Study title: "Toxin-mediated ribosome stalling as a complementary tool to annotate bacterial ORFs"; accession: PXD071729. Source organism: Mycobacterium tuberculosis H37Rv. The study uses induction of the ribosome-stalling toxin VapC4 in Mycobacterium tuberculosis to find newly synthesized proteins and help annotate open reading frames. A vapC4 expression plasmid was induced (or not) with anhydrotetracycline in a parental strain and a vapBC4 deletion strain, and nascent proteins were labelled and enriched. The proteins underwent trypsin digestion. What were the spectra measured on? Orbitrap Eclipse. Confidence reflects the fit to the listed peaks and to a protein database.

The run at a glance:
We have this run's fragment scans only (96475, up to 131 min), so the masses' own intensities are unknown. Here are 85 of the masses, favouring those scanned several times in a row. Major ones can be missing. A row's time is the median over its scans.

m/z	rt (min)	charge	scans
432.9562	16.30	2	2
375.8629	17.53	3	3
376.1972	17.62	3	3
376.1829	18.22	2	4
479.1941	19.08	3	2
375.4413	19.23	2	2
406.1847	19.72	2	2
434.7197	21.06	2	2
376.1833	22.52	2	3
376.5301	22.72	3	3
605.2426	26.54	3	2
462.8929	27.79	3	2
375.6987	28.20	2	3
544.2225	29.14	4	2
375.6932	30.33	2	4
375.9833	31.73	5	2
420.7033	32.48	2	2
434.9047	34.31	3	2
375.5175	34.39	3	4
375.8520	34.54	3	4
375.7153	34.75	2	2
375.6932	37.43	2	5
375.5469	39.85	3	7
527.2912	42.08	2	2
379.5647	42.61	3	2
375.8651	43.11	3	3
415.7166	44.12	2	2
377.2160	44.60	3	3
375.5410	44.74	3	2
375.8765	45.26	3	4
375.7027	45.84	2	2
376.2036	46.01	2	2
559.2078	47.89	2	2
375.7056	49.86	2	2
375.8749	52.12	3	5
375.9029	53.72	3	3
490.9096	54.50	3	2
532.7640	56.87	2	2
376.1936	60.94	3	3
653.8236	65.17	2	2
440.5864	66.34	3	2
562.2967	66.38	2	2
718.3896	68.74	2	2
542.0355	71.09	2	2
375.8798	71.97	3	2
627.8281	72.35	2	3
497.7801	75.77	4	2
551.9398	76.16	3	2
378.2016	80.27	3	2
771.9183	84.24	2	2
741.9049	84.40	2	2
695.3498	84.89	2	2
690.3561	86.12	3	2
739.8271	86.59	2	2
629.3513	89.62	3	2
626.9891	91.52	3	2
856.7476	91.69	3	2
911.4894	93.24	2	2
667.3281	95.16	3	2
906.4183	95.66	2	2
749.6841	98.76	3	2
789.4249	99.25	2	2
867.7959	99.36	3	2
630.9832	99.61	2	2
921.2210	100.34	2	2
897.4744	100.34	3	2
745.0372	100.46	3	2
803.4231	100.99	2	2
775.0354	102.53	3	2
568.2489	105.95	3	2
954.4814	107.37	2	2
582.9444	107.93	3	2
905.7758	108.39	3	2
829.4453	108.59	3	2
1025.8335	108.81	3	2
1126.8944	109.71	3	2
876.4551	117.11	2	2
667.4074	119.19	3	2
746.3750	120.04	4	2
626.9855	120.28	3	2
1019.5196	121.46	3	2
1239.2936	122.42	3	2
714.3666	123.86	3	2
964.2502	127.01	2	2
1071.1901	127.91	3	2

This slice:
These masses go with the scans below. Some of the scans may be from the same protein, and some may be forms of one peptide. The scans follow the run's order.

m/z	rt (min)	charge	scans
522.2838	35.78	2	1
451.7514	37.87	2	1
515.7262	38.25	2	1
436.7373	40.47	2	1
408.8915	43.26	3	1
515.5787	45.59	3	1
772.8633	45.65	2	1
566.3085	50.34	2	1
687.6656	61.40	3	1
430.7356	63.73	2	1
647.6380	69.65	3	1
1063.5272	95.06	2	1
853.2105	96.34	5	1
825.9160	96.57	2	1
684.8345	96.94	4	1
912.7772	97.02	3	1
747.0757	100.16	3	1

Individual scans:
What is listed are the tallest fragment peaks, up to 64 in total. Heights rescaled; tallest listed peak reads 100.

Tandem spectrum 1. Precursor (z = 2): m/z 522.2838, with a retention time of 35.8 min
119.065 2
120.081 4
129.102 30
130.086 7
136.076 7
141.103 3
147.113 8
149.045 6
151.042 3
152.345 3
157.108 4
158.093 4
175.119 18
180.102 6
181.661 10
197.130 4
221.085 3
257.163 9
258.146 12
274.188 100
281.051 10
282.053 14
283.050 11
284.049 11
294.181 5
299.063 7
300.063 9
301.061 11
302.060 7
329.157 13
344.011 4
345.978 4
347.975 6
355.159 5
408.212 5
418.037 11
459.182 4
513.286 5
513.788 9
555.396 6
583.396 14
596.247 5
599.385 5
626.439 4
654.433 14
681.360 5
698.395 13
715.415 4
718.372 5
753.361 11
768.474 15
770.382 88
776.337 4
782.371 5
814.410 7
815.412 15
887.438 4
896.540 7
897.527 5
Suggested sequence: RGDALAADVR [90%]
Source protein: Medium/long-chain-fatty-acid--CoA ligase FadD17 (fadD1, P72007)
Interpreted peaks:
157.108 y(1)-H2O
158.093 y(1)-NH3
175.119 y(1)
257.163 y(2)-NH3
274.188 y(2)
329.157 b(3)
513.286 b(5)
698.395 y(7)-NH3
715.415 y(7)
753.361 b(8)-NH3
770.382 b(8)

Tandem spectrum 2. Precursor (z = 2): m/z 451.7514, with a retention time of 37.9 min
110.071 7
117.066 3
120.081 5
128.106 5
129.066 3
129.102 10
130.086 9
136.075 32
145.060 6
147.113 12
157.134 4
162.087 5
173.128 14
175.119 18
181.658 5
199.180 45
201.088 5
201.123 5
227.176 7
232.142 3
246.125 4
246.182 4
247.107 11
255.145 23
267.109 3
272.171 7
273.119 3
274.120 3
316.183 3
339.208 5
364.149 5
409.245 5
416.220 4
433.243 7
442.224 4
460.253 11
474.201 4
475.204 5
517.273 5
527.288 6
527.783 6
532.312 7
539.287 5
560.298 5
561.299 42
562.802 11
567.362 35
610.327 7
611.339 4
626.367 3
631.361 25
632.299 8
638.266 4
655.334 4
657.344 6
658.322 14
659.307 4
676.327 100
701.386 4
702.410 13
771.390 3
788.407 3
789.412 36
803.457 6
Suggested sequence: ILDTSTPR [99%]
Source protein: Medium/long-chain-fatty-acid--CoA ligase FadD17 (fadD1, P72007)
Interpreted peaks:
175.119 y(1)
199.180 a(2)
227.176 b(2)
255.145 y(2)-NH3
272.171 y(2)
460.253 y(4)
561.299 y(5)
658.322 y(6)-H2O
659.307 y(6)-NH3
676.327 y(6)
789.412 y(7)

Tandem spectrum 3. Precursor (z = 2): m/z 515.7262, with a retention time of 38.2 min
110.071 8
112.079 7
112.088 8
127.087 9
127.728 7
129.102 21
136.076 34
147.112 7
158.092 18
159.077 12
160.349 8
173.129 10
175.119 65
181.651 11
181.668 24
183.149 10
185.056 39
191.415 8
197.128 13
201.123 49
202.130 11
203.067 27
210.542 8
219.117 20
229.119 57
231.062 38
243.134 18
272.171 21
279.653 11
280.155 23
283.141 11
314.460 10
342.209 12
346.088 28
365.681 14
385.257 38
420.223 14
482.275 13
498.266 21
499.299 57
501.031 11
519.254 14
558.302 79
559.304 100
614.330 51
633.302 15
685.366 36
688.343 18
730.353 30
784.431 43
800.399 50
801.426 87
Suggested sequence: DDDADNPLR [99%]
Source protein: Medium/long-chain-fatty-acid--CoA ligase FadD17 (fadD1, P72007)
Interpreted peaks:
112.088 imm. R-NH3
158.092 y(1)-NH3
175.119 y(1)
203.067 a(2)
231.062 b(2)
346.088 b(3)
385.257 y(3)
482.275 y(4)-NH3
499.299 y(4)
614.330 y(5)
685.366 y(6)
800.399 y(7)

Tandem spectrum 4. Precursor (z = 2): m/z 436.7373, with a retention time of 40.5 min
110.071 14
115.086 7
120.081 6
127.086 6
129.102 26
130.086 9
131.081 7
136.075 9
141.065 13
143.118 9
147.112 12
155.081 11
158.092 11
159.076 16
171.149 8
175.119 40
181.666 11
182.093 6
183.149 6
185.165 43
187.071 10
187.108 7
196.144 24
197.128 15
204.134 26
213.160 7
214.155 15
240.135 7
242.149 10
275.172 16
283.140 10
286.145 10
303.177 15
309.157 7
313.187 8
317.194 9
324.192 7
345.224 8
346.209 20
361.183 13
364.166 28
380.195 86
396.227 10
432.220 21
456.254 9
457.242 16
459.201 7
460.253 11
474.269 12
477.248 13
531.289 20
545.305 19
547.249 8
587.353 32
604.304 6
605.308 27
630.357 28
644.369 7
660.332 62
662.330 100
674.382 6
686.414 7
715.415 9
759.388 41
Suggested sequence: IPGGALC[Carbamidomethyl]GK [99%]
Source protein: Serine protease Hip1 (hip1, P9WHR3)
Interpreted peaks:
129.102 y(1)-H2O
130.086 y(1)-NH3
147.112 y(1)
183.149 a(2)
187.108 y(2)-NH3
204.134 y(2)
242.149 int. GAL
283.140 int. PGGA
364.166 y(3)
380.195 y(8)(2+)
396.227 b(5)
477.248 y(4)
605.308 y(6)
662.330 y(7)
759.388 y(8)
Looks chimeric with: SAAVLDAAR, charge 2, m/z 437.24; its peaks: b(2) 159.076, y(1) 175.119, y(3) 317.194, y(4) 432.220, y(5) 545.305, y(6) 644.369, y(7) 715.415

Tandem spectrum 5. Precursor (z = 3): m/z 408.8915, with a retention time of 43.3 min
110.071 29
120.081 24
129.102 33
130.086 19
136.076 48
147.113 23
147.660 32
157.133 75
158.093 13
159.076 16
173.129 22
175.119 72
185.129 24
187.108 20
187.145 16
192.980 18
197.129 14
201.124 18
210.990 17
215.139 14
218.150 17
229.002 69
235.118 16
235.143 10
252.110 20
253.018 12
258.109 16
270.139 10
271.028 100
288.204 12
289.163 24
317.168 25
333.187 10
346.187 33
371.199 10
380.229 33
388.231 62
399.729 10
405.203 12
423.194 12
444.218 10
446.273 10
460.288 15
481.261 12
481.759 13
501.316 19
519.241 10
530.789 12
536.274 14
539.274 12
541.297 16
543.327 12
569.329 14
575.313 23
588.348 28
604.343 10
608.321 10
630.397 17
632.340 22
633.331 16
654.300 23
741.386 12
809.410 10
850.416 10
Suggested sequence: IAADLPSTATHK [90%]
Source protein: Medium/long-chain-fatty-acid--CoA ligase FadD17 (fadD1, P72007)
Interpreted peaks:
110.071 imm. H
129.102 y(1)-H2O
130.086 y(1)-NH3
147.113 y(1)
157.133 a(2)
185.129 b(2)
371.199 b(4)
741.386 y(7)

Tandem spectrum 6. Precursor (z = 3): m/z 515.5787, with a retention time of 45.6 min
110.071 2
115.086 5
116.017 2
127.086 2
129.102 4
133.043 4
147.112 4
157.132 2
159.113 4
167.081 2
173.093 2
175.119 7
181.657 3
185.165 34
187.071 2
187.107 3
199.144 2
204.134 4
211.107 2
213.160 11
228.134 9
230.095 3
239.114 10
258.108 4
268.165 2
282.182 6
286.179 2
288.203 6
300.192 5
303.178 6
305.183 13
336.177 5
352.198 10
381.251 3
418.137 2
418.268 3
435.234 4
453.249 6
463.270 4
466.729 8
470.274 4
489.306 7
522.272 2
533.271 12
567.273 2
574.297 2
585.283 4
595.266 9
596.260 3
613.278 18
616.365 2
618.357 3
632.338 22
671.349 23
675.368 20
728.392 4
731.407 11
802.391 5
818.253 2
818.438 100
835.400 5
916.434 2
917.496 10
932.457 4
Suggested sequence: THLTC[Carbamidomethyl]PC[Carbamidomethyl]GEAITGK [99%]
Source protein: DUF1059 domain-containing protein (CAB90_01305, A0A2I7W5P1)
Interpreted peaks:
110.071 imm. H
129.102 y(1)-H2O
133.043 imm. C(cam)
147.112 y(1)
187.107 y(2)-NH3
204.134 y(2)
239.114 b(2)
258.108 int. GEA
268.165 int. AIT-H2O
286.179 int. AIT
305.183 y(3)
352.198 b(3)
418.137 int. C[Carbamidomethyl]GEA
418.268 y(4)
435.234 b(4)-H2O
453.249 b(4)
466.729 y(9)(2+)
489.306 y(5)
585.283 a(5)
595.266 b(5)-H2O
613.278 b(5)
618.357 y(6)
675.368 y(7)
835.400 y(8)
932.457 y(9)
Looks chimeric with: IVSVVTEQR, charge 2, m/z 515.80; its peaks: y(1) 175.119, b(2) 213.160, b(3) 300.192, y(2) 303.178, y(4) 533.271, y(5) 632.338, y(6) 731.407, y(7) 818.438

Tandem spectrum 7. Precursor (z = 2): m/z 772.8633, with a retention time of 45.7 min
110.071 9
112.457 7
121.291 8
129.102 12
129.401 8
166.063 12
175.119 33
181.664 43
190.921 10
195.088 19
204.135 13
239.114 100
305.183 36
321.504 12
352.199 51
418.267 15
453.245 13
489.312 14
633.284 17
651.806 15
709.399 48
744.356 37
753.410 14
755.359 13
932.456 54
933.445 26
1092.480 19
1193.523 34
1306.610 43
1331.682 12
Same neutral mass as scan 6, at another charge and at about the same time. Shared peaks include scan 6's b(2), b(3), b(4), y(2), y(3), y(4), y(5) and y(9).
Suggested sequence: THLTC[Carbamidomethyl]PC[Carbamidomethyl]GEAITGK [99%]
Source protein: DUF1059 domain-containing protein (CAB90_01305, A0A2I7W5P1)
Interpreted peaks:
110.071 imm. H
129.102 y(1)-H2O
204.135 y(2)
239.114 b(2)
305.183 y(3)
352.199 b(3)
418.267 y(4)
453.245 b(4)
489.312 y(5)
932.456 y(9)
1092.480 y(10)
1193.523 y(11)
1306.610 y(12)

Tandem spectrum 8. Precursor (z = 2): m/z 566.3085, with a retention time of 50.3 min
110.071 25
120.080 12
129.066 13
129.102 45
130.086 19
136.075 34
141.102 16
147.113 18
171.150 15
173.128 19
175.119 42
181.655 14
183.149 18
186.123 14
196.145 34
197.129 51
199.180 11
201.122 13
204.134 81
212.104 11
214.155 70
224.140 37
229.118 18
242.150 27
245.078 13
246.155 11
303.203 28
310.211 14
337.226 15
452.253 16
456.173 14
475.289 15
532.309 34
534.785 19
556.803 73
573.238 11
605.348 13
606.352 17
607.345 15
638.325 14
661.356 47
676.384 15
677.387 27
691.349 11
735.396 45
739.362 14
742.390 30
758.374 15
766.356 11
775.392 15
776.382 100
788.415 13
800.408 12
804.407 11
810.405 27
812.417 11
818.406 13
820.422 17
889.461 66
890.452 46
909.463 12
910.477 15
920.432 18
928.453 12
Suggested sequence: QLIDEGTAVGK as its M+1 isotope [99%]
Source protein: Medium/long-chain-fatty-acid--CoA ligase FadD17 (fadD1, P72007)
Interpreted peaks:
129.102 y(1)-H2O
130.086 y(1)-NH3
147.113 y(1)
186.123 y(2)-H2O
201.122 int. ID-CO
204.134 y(2)
214.155 a(2)
224.140 b(2)-H2O
229.118 int. ID
242.150 b(2)
245.078 int. DE
303.203 y(3)
337.226 b(3)-H2O
452.253 b(4)-H2O
475.289 y(5)
532.309 y(6)
556.803 precursor-H2O(2+)
661.356 y(7)
739.362 b(7)-H2O
758.374 y(8)-H2O
776.382 y(8)
810.405 b(8)-H2O
889.461 y(9)
909.463 b(9)-H2O

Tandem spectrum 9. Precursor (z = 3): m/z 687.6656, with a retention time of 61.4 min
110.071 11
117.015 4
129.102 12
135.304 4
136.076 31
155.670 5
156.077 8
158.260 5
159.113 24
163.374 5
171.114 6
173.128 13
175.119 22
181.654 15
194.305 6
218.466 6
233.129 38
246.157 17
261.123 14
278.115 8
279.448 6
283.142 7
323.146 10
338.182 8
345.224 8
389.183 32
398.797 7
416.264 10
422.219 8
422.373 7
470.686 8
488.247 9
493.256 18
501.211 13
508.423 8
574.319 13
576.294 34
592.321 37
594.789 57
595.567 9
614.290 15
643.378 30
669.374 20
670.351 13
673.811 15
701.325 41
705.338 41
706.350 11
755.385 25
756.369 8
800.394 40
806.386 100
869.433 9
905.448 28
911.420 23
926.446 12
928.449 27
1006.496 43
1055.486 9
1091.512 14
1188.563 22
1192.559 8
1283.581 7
Suggested sequence: GAHGVAVYNGETVTEC[Carbamidomethyl]AVAR [99%]
Source protein: Medium/long-chain-fatty-acid--CoA ligase FadD17 (fadD1, P72007)
Interpreted peaks:
110.071 imm. H
136.076 imm. Y
171.114 int. VA
175.119 y(1)
246.157 y(2)
278.115 int. YN
323.146 b(4)
345.224 y(3)
416.264 y(4)
422.219 b(5)
493.256 b(6)
574.319 b(7)-H2O
576.294 y(5)
592.321 b(7)
705.338 y(6)
755.385 b(8)
806.386 y(7)
869.433 b(9)
905.448 y(8)
926.446 b(10)
1006.496 y(9)
1055.486 b(11)
1192.559 y(11)

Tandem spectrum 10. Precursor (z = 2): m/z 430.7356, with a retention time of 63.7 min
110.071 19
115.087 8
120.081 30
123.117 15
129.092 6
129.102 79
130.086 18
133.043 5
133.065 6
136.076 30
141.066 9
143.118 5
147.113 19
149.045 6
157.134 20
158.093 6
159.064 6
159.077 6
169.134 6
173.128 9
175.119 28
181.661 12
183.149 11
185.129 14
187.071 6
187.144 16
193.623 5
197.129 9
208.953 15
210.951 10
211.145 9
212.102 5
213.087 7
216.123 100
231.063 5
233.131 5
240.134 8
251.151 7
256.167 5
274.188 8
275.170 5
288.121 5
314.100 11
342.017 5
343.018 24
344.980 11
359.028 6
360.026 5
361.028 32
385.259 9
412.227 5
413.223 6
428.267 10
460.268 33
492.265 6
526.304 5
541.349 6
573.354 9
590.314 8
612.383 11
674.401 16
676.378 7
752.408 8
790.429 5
Suggested sequence: ADTLWVR [90%]
Source protein: Medium/long-chain-fatty-acid--CoA ligase FadD17 (fadD1, P72007)
Interpreted peaks:
158.093 y(1)-NH3
159.077 a(2)
175.119 y(1)
187.071 b(2)
274.188 y(2)
288.121 b(3)
460.268 y(3)
573.354 y(4)
674.401 y(5)

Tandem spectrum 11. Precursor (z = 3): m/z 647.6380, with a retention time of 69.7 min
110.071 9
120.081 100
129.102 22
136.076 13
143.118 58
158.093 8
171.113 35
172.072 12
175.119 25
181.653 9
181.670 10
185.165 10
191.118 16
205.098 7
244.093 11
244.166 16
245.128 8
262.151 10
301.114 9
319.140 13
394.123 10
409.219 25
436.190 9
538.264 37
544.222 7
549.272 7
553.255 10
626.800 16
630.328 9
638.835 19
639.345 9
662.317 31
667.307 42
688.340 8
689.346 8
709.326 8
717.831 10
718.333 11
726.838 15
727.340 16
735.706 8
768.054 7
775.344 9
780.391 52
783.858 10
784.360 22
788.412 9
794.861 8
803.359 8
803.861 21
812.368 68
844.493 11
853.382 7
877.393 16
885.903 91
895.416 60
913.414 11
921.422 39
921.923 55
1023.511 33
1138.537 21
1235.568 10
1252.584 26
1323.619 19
Suggested sequence: VAFGNEANDKDIEEFSR [99%]
Source protein: Medium/long-chain-fatty-acid--CoA ligase FadD17 (fadD1, P72007)
Interpreted peaks:
120.081 imm. F
143.118 a(2)
158.093 y(1)-NH3
171.113 b(2)
172.072 int. GN
175.119 y(1)
205.098 int. FG
244.093 int. NE
245.128 y(2)-NH3
262.151 y(2)
301.114 int. GNE
319.140 int. FGN
409.219 y(3)
538.264 y(4)
626.800 y(10)(2+)
662.317 y(11)(2+)
667.307 y(5)
717.831 y(12)-H2O(2+)
718.333 y(12)-H2O(2+) M+1
726.838 y(12)(2+)
727.340 y(12)(2+) M+1
775.344 y(13)-NH3(2+)
780.391 y(6)
783.858 y(13)(2+)
803.861 y(14)-NH3(2+)
812.368 y(14)(2+)
885.903 y(15)(2+)
895.416 y(7)
921.422 y(16)(2+)
921.923 y(16)(2+) M+1
1023.511 y(8)
1138.537 y(9)
1235.568 y(10)-NH3
1252.584 y(10)
1323.619 y(11)

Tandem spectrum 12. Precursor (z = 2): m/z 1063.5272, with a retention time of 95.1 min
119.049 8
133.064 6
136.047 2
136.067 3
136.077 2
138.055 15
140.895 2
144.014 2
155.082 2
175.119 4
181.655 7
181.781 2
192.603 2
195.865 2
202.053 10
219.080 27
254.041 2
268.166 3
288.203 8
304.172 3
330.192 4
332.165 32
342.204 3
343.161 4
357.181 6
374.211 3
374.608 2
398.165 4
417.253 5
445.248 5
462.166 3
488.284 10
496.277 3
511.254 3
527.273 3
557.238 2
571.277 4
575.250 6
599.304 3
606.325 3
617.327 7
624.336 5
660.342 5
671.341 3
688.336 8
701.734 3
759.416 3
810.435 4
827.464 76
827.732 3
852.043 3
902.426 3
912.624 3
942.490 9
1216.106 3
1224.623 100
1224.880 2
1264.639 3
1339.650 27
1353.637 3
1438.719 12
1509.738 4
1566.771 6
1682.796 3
Suggested sequence: AM[Oxidation]ILDGAVDPNADPIEAELR [99%]
Source protein: Serine protease Hip1 (hip1, P9WHR3)
Interpreted peaks:
155.082 b(2)-CH4SO
175.119 y(1)
219.080 b(2)
268.166 b(3)-CH4SO
288.203 y(2)
304.172 a(3)
332.165 b(3)
342.204 int. ILD
343.161 int. DGAV
374.211 int. M[Oxidation]IL
398.165 int. DPNA
417.253 a(4)
445.248 b(4)
488.284 y(4)
496.277 b(5)-CH4SO
617.327 y(5)
624.336 b(7)-CH4SO
660.342 a(7)
688.336 b(7)
810.435 y(7)-NH3
827.464 y(7)
902.426 b(9)
942.490 y(8)
1224.623 y(11)
1339.650 y(12)
1438.719 y(13)
1509.738 b(15)
1566.771 y(15)

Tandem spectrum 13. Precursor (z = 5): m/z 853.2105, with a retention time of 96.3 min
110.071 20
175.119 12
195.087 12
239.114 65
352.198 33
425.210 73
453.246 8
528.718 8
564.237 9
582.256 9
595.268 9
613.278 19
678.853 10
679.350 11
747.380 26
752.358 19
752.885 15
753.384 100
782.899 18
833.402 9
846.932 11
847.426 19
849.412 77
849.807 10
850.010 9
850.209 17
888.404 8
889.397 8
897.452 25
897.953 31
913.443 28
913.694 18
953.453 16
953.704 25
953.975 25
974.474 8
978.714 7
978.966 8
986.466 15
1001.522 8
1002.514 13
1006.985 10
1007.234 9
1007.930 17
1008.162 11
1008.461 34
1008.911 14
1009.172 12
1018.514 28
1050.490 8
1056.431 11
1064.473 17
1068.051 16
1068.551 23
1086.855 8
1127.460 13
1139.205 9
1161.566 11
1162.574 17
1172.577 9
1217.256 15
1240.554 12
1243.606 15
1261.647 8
Relative to scan 6, this peptide measures about 2717.30 Da heavier. Shared peaks include that scan's b(2), b(3), b(4) and b(5).
Suggested sequence: THLTC[Carbamidomethyl]PC[Carbamidomethyl]GEAITGKDEDELVELTQAHLASVHPGLEYDR [99%]
Source protein: DUF1059 domain-containing protein (CAB90_01305, A0A2I7W5P1)
Interpreted peaks:
110.071 imm. H
175.119 y(1)
239.114 b(2)
352.198 b(3)
425.210 y(7)(2+)
453.246 b(4)
528.718 b(9)(2+)
564.237 b(10)(2+)
582.256 y(4)
595.268 b(5)-H2O
613.278 b(5)
678.853 y(12)(2+)
679.350 y(18)(3+)
747.380 y(13)(2+)
752.358 y(6)
782.899 y(14)(2+)
846.932 y(15)(2+)
849.412 y(7)
849.807 precursor-NH3(5+)
850.010 precursor-NH3(5+) M+1
850.209 precursor-NH3(5+) M+2
897.452 y(16)(2+)
897.953 y(16)(2+) M+1
974.474 y(26)(3+)
986.466 y(8)
1007.930 b(18)(2+)
1008.162 y(27)(3+)
1018.514 y(18)(2+)
1056.431 b(9)
1064.473 b(19)(2+)
1068.051 y(19)(2+)
1068.551 y(19)(2+) M+1
1127.460 b(10)
1172.577 y(10)
1217.256 y(33)(3+)
1240.554 b(11)
1243.606 y(11)

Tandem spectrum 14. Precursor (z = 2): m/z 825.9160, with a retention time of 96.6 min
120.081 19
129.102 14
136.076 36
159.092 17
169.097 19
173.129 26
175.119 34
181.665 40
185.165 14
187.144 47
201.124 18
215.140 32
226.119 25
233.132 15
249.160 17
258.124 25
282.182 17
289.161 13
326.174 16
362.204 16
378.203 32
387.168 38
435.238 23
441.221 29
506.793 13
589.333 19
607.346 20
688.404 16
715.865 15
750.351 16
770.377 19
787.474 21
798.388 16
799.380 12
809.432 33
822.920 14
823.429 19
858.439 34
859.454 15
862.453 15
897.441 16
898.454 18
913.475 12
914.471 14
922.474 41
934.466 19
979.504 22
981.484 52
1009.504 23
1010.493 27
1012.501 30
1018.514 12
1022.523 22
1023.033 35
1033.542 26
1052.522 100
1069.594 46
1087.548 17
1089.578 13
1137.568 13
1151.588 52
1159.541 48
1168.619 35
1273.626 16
Suggested sequence: WAELVAGDGAFVPYR [99%]
Source protein: Medium/long-chain-fatty-acid--CoA ligase FadD17 (fadD1, P72007)
Interpreted peaks:
120.081 imm. F
136.076 imm. Y
159.092 imm. W
175.119 y(1)
258.124 b(2)
387.168 b(3)
435.238 y(3)
809.432 y(7)
981.484 y(9)
1052.522 y(10)
1151.588 y(11)

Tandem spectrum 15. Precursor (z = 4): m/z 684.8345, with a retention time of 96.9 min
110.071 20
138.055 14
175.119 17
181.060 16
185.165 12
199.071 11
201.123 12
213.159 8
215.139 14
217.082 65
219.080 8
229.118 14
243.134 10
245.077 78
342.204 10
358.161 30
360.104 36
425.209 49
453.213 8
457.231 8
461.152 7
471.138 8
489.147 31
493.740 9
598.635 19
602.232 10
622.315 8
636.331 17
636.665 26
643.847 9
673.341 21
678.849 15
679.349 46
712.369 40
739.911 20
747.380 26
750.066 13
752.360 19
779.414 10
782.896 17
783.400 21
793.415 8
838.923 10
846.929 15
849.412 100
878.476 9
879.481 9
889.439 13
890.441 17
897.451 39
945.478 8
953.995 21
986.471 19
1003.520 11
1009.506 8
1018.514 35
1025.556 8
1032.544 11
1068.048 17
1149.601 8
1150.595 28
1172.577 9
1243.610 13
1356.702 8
Against scan 13, the neutral mass is about 1525.71 Da lighter. The peaks in common include scan 13's y(12)(2+), y(13)(2+), y(14)(2+), y(15)(2+), y(16)(2+), y(18)(2+), y(18)(3+) and y(19)(2+).
Suggested sequence: DEDELVELTQAHLASVHPGLEYDR [99%]
Source protein: DUF1059 domain-containing protein (CAB90_01305, A0A2I7W5P1)
Interpreted peaks:
110.071 imm. H
175.119 y(1)
185.165 int. LV-CO
201.123 int. VE-CO
213.159 int. LV
215.139 int. LT
217.082 a(2)
229.118 int. VE
243.134 int. EL
245.077 b(2)
342.204 int. ELV
358.161 int. DEL
360.104 b(3)
425.209 y(7)(2+)
453.213 y(3)
457.231 int. DELV
461.152 a(4)
471.138 b(4)-H2O
489.147 b(4)
493.740 y(8)(2+)
598.635 y(16)(3+)
602.232 b(5)
636.331 y(17)(3+)
636.665 y(17)(3+) M+1
678.849 y(12)(2+)
679.349 y(18)(3+)
712.369 y(19)(3+)
747.380 y(13)(2+)
750.066 y(20)(3+)
752.360 y(6)
782.896 y(14)(2+)
783.400 y(14)(2+) M+1
846.929 y(15)(2+)
849.412 y(7)
897.451 y(16)(2+)
945.478 y(17)-NH3(2+)
953.995 y(17)(2+)
986.471 y(8)
1009.506 y(18)-H2O(2+)
1018.514 y(18)(2+)
1068.048 y(19)(2+)
1172.577 y(10)
1243.610 y(11)
1356.702 y(12)

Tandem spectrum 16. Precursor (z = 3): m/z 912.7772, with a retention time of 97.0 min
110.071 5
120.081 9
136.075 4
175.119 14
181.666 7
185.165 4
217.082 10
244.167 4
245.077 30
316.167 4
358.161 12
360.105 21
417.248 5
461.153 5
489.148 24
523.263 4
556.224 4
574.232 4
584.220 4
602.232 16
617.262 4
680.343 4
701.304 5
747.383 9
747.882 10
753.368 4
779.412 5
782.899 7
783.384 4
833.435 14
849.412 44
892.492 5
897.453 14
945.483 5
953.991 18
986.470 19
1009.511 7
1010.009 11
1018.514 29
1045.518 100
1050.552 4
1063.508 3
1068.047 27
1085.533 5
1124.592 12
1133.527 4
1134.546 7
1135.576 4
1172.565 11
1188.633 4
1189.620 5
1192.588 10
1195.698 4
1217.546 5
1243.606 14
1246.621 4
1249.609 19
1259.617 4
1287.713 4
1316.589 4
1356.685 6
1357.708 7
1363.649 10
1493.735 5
The same neutral mass as scan 15, at another charge and at about the same time. Shared peaks include that scan's y(11), y(12), y(13)(2+), y(14)(2+), y(16)(2+), y(17)(2+), y(18)(2+) and y(19)(2+).
Suggested sequence: DEDELVELTQAHLASVHPGLEYDR [99%]
Source protein: DUF1059 domain-containing protein (CAB90_01305, A0A2I7W5P1)
Interpreted peaks:
110.071 imm. H
136.075 imm. Y
175.119 y(1)
217.082 a(2)
245.077 b(2)
358.161 int. DEL
360.105 b(3)
461.153 a(4)
489.148 b(4)
574.232 a(5)
584.220 b(5)-H2O
602.232 b(5)
701.304 b(6)
747.383 y(13)(2+)
747.882 y(13)(2+) M+1
782.899 y(14)(2+)
849.412 y(7)
897.453 y(16)(2+)
945.483 y(17)-NH3(2+)
953.991 y(17)(2+)
986.470 y(8)
1009.511 y(18)-H2O(2+)
1010.009 y(18)-NH3(2+)
1018.514 y(18)(2+)
1068.047 y(19)(2+)
1085.533 y(9)
1124.592 y(20)(2+)
1172.565 y(10)
1243.606 y(11)
1246.621 y(22)(2+)
1356.685 y(12)
Looks chimeric with: VSFENGFPDSTLDELR, charge 2, m/z 913.44; its peaks: y(3) 417.248, y(7) 833.435, y(9) 1045.518, y(10) 1192.588, y(11) 1249.609, y(12) 1363.649

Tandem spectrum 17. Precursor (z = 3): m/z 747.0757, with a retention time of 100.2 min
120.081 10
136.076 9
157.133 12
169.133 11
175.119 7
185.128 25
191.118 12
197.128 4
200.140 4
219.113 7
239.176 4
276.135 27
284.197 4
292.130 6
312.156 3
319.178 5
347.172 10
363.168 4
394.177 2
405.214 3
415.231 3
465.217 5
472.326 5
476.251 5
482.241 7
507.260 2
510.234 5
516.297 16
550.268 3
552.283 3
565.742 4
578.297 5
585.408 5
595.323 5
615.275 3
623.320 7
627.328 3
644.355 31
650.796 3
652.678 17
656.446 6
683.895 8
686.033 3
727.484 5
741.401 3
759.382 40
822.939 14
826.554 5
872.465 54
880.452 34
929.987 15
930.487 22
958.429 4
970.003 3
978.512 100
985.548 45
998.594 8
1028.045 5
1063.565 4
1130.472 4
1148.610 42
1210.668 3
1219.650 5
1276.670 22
Suggested sequence: LAVPVDYDRPDGDVAALALIR [99%]
Source protein: Serine protease Hip1 (hip1, P9WHR3)
Interpreted peaks:
136.076 imm. Y
157.133 a(2)
175.119 y(1)
185.128 b(2)
284.197 b(3)
312.156 int. PVD
472.326 y(4)
585.408 y(5)
652.678 y(18)(3+)
656.446 y(6)
683.895 y(13)(2+)
727.484 y(7)
741.401 y(14)(2+)
822.939 y(15)(2+)
826.554 y(8)
880.452 y(16)(2+)
929.987 y(17)(2+)
930.487 y(17)(2+) M+1
970.003 y(18)-NH3(2+)
978.512 y(18)(2+)
998.594 y(10)
1028.045 y(19)(2+)
1063.565 y(20)(2+)
1210.668 y(12)
Looks chimeric with: AFGAYLIDQPLMR, charge 2, m/z 747.89; its peaks: b(2) 219.113, b(3) 276.135, b(4) 347.172, b(5) 510.234, y(4) 516.297, b(6) 623.320, y(5) 644.355, y(6) 759.382, y(7) 872.465, y(8) 985.548, y(9) 1148.610, y(10) 1219.650, y(11) 1276.670

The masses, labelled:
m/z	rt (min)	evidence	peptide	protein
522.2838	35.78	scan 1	RGDALAADVR	fadD1
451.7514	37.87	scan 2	ILDTSTPR	fadD1
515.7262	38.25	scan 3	DDDADNPLR	fadD1
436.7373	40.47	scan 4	IPGGALC[Carbamidomethyl]GK	hip1
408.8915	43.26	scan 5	IAADLPSTATHK	fadD1
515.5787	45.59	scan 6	THLTC[Carbamidomethyl]PC[Carbamidomethyl]GEAITGK	DUF1059 domain-containing protein (A0A2I7W5P1)
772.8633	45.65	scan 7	THLTC[Carbamidomethyl]PC[Carbamidomethyl]GEAITGK	DUF1059 domain-containing protein (A0A2I7W5P1)
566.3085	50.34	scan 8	QLIDEGTAVGK as its M+1 isotope	fadD1
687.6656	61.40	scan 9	GAHGVAVYNGETVTEC[Carbamidomethyl]AVAR	fadD1
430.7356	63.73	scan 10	ADTLWVR	fadD1
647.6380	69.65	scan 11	VAFGNEANDKDIEEFSR	fadD1
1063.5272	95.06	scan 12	AM[Oxidation]ILDGAVDPNADPIEAELR	hip1
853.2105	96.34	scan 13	THLTC[Carbamidomethyl]PC[Carbamidomethyl]GEAITGKDEDELVELTQAHLASVHPGLEYDR	DUF1059 domain-containing protein (A0A2I7W5P1)
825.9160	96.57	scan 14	WAELVAGDGAFVPYR	fadD1
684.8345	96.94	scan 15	DEDELVELTQAHLASVHPGLEYDR	DUF1059 domain-containing protein (A0A2I7W5P1)
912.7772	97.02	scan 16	DEDELVELTQAHLASVHPGLEYDR	DUF1059 domain-containing protein (A0A2I7W5P1)
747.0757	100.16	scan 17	LAVPVDYDRPDGDVAALALIR	hip1

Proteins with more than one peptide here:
- Scans 1, 2, 3, 5, 8, 9, 10, 11 and 14: 9 peptides of Medium/long-chain-fatty-acid--CoA ligase FadD17 (fadD1, P72007). These scans cover residues 87-96, 123-145, 259-284, 317-336, 482-493 and 498-515 of its 532 residues.
- Scans 4, 12 and 17: 3 peptides of Serine protease Hip1 (hip1, P9WHR3). These scans cover residues 64-93 and 247-266 of its 520 residues.
- Scans 6, 7, 13, 15 and 16: 3 peptides of DUF1059 domain-containing protein (CAB90_01305, A0A2I7W5P1). These scans cover residues 3-40 of its 48 residues.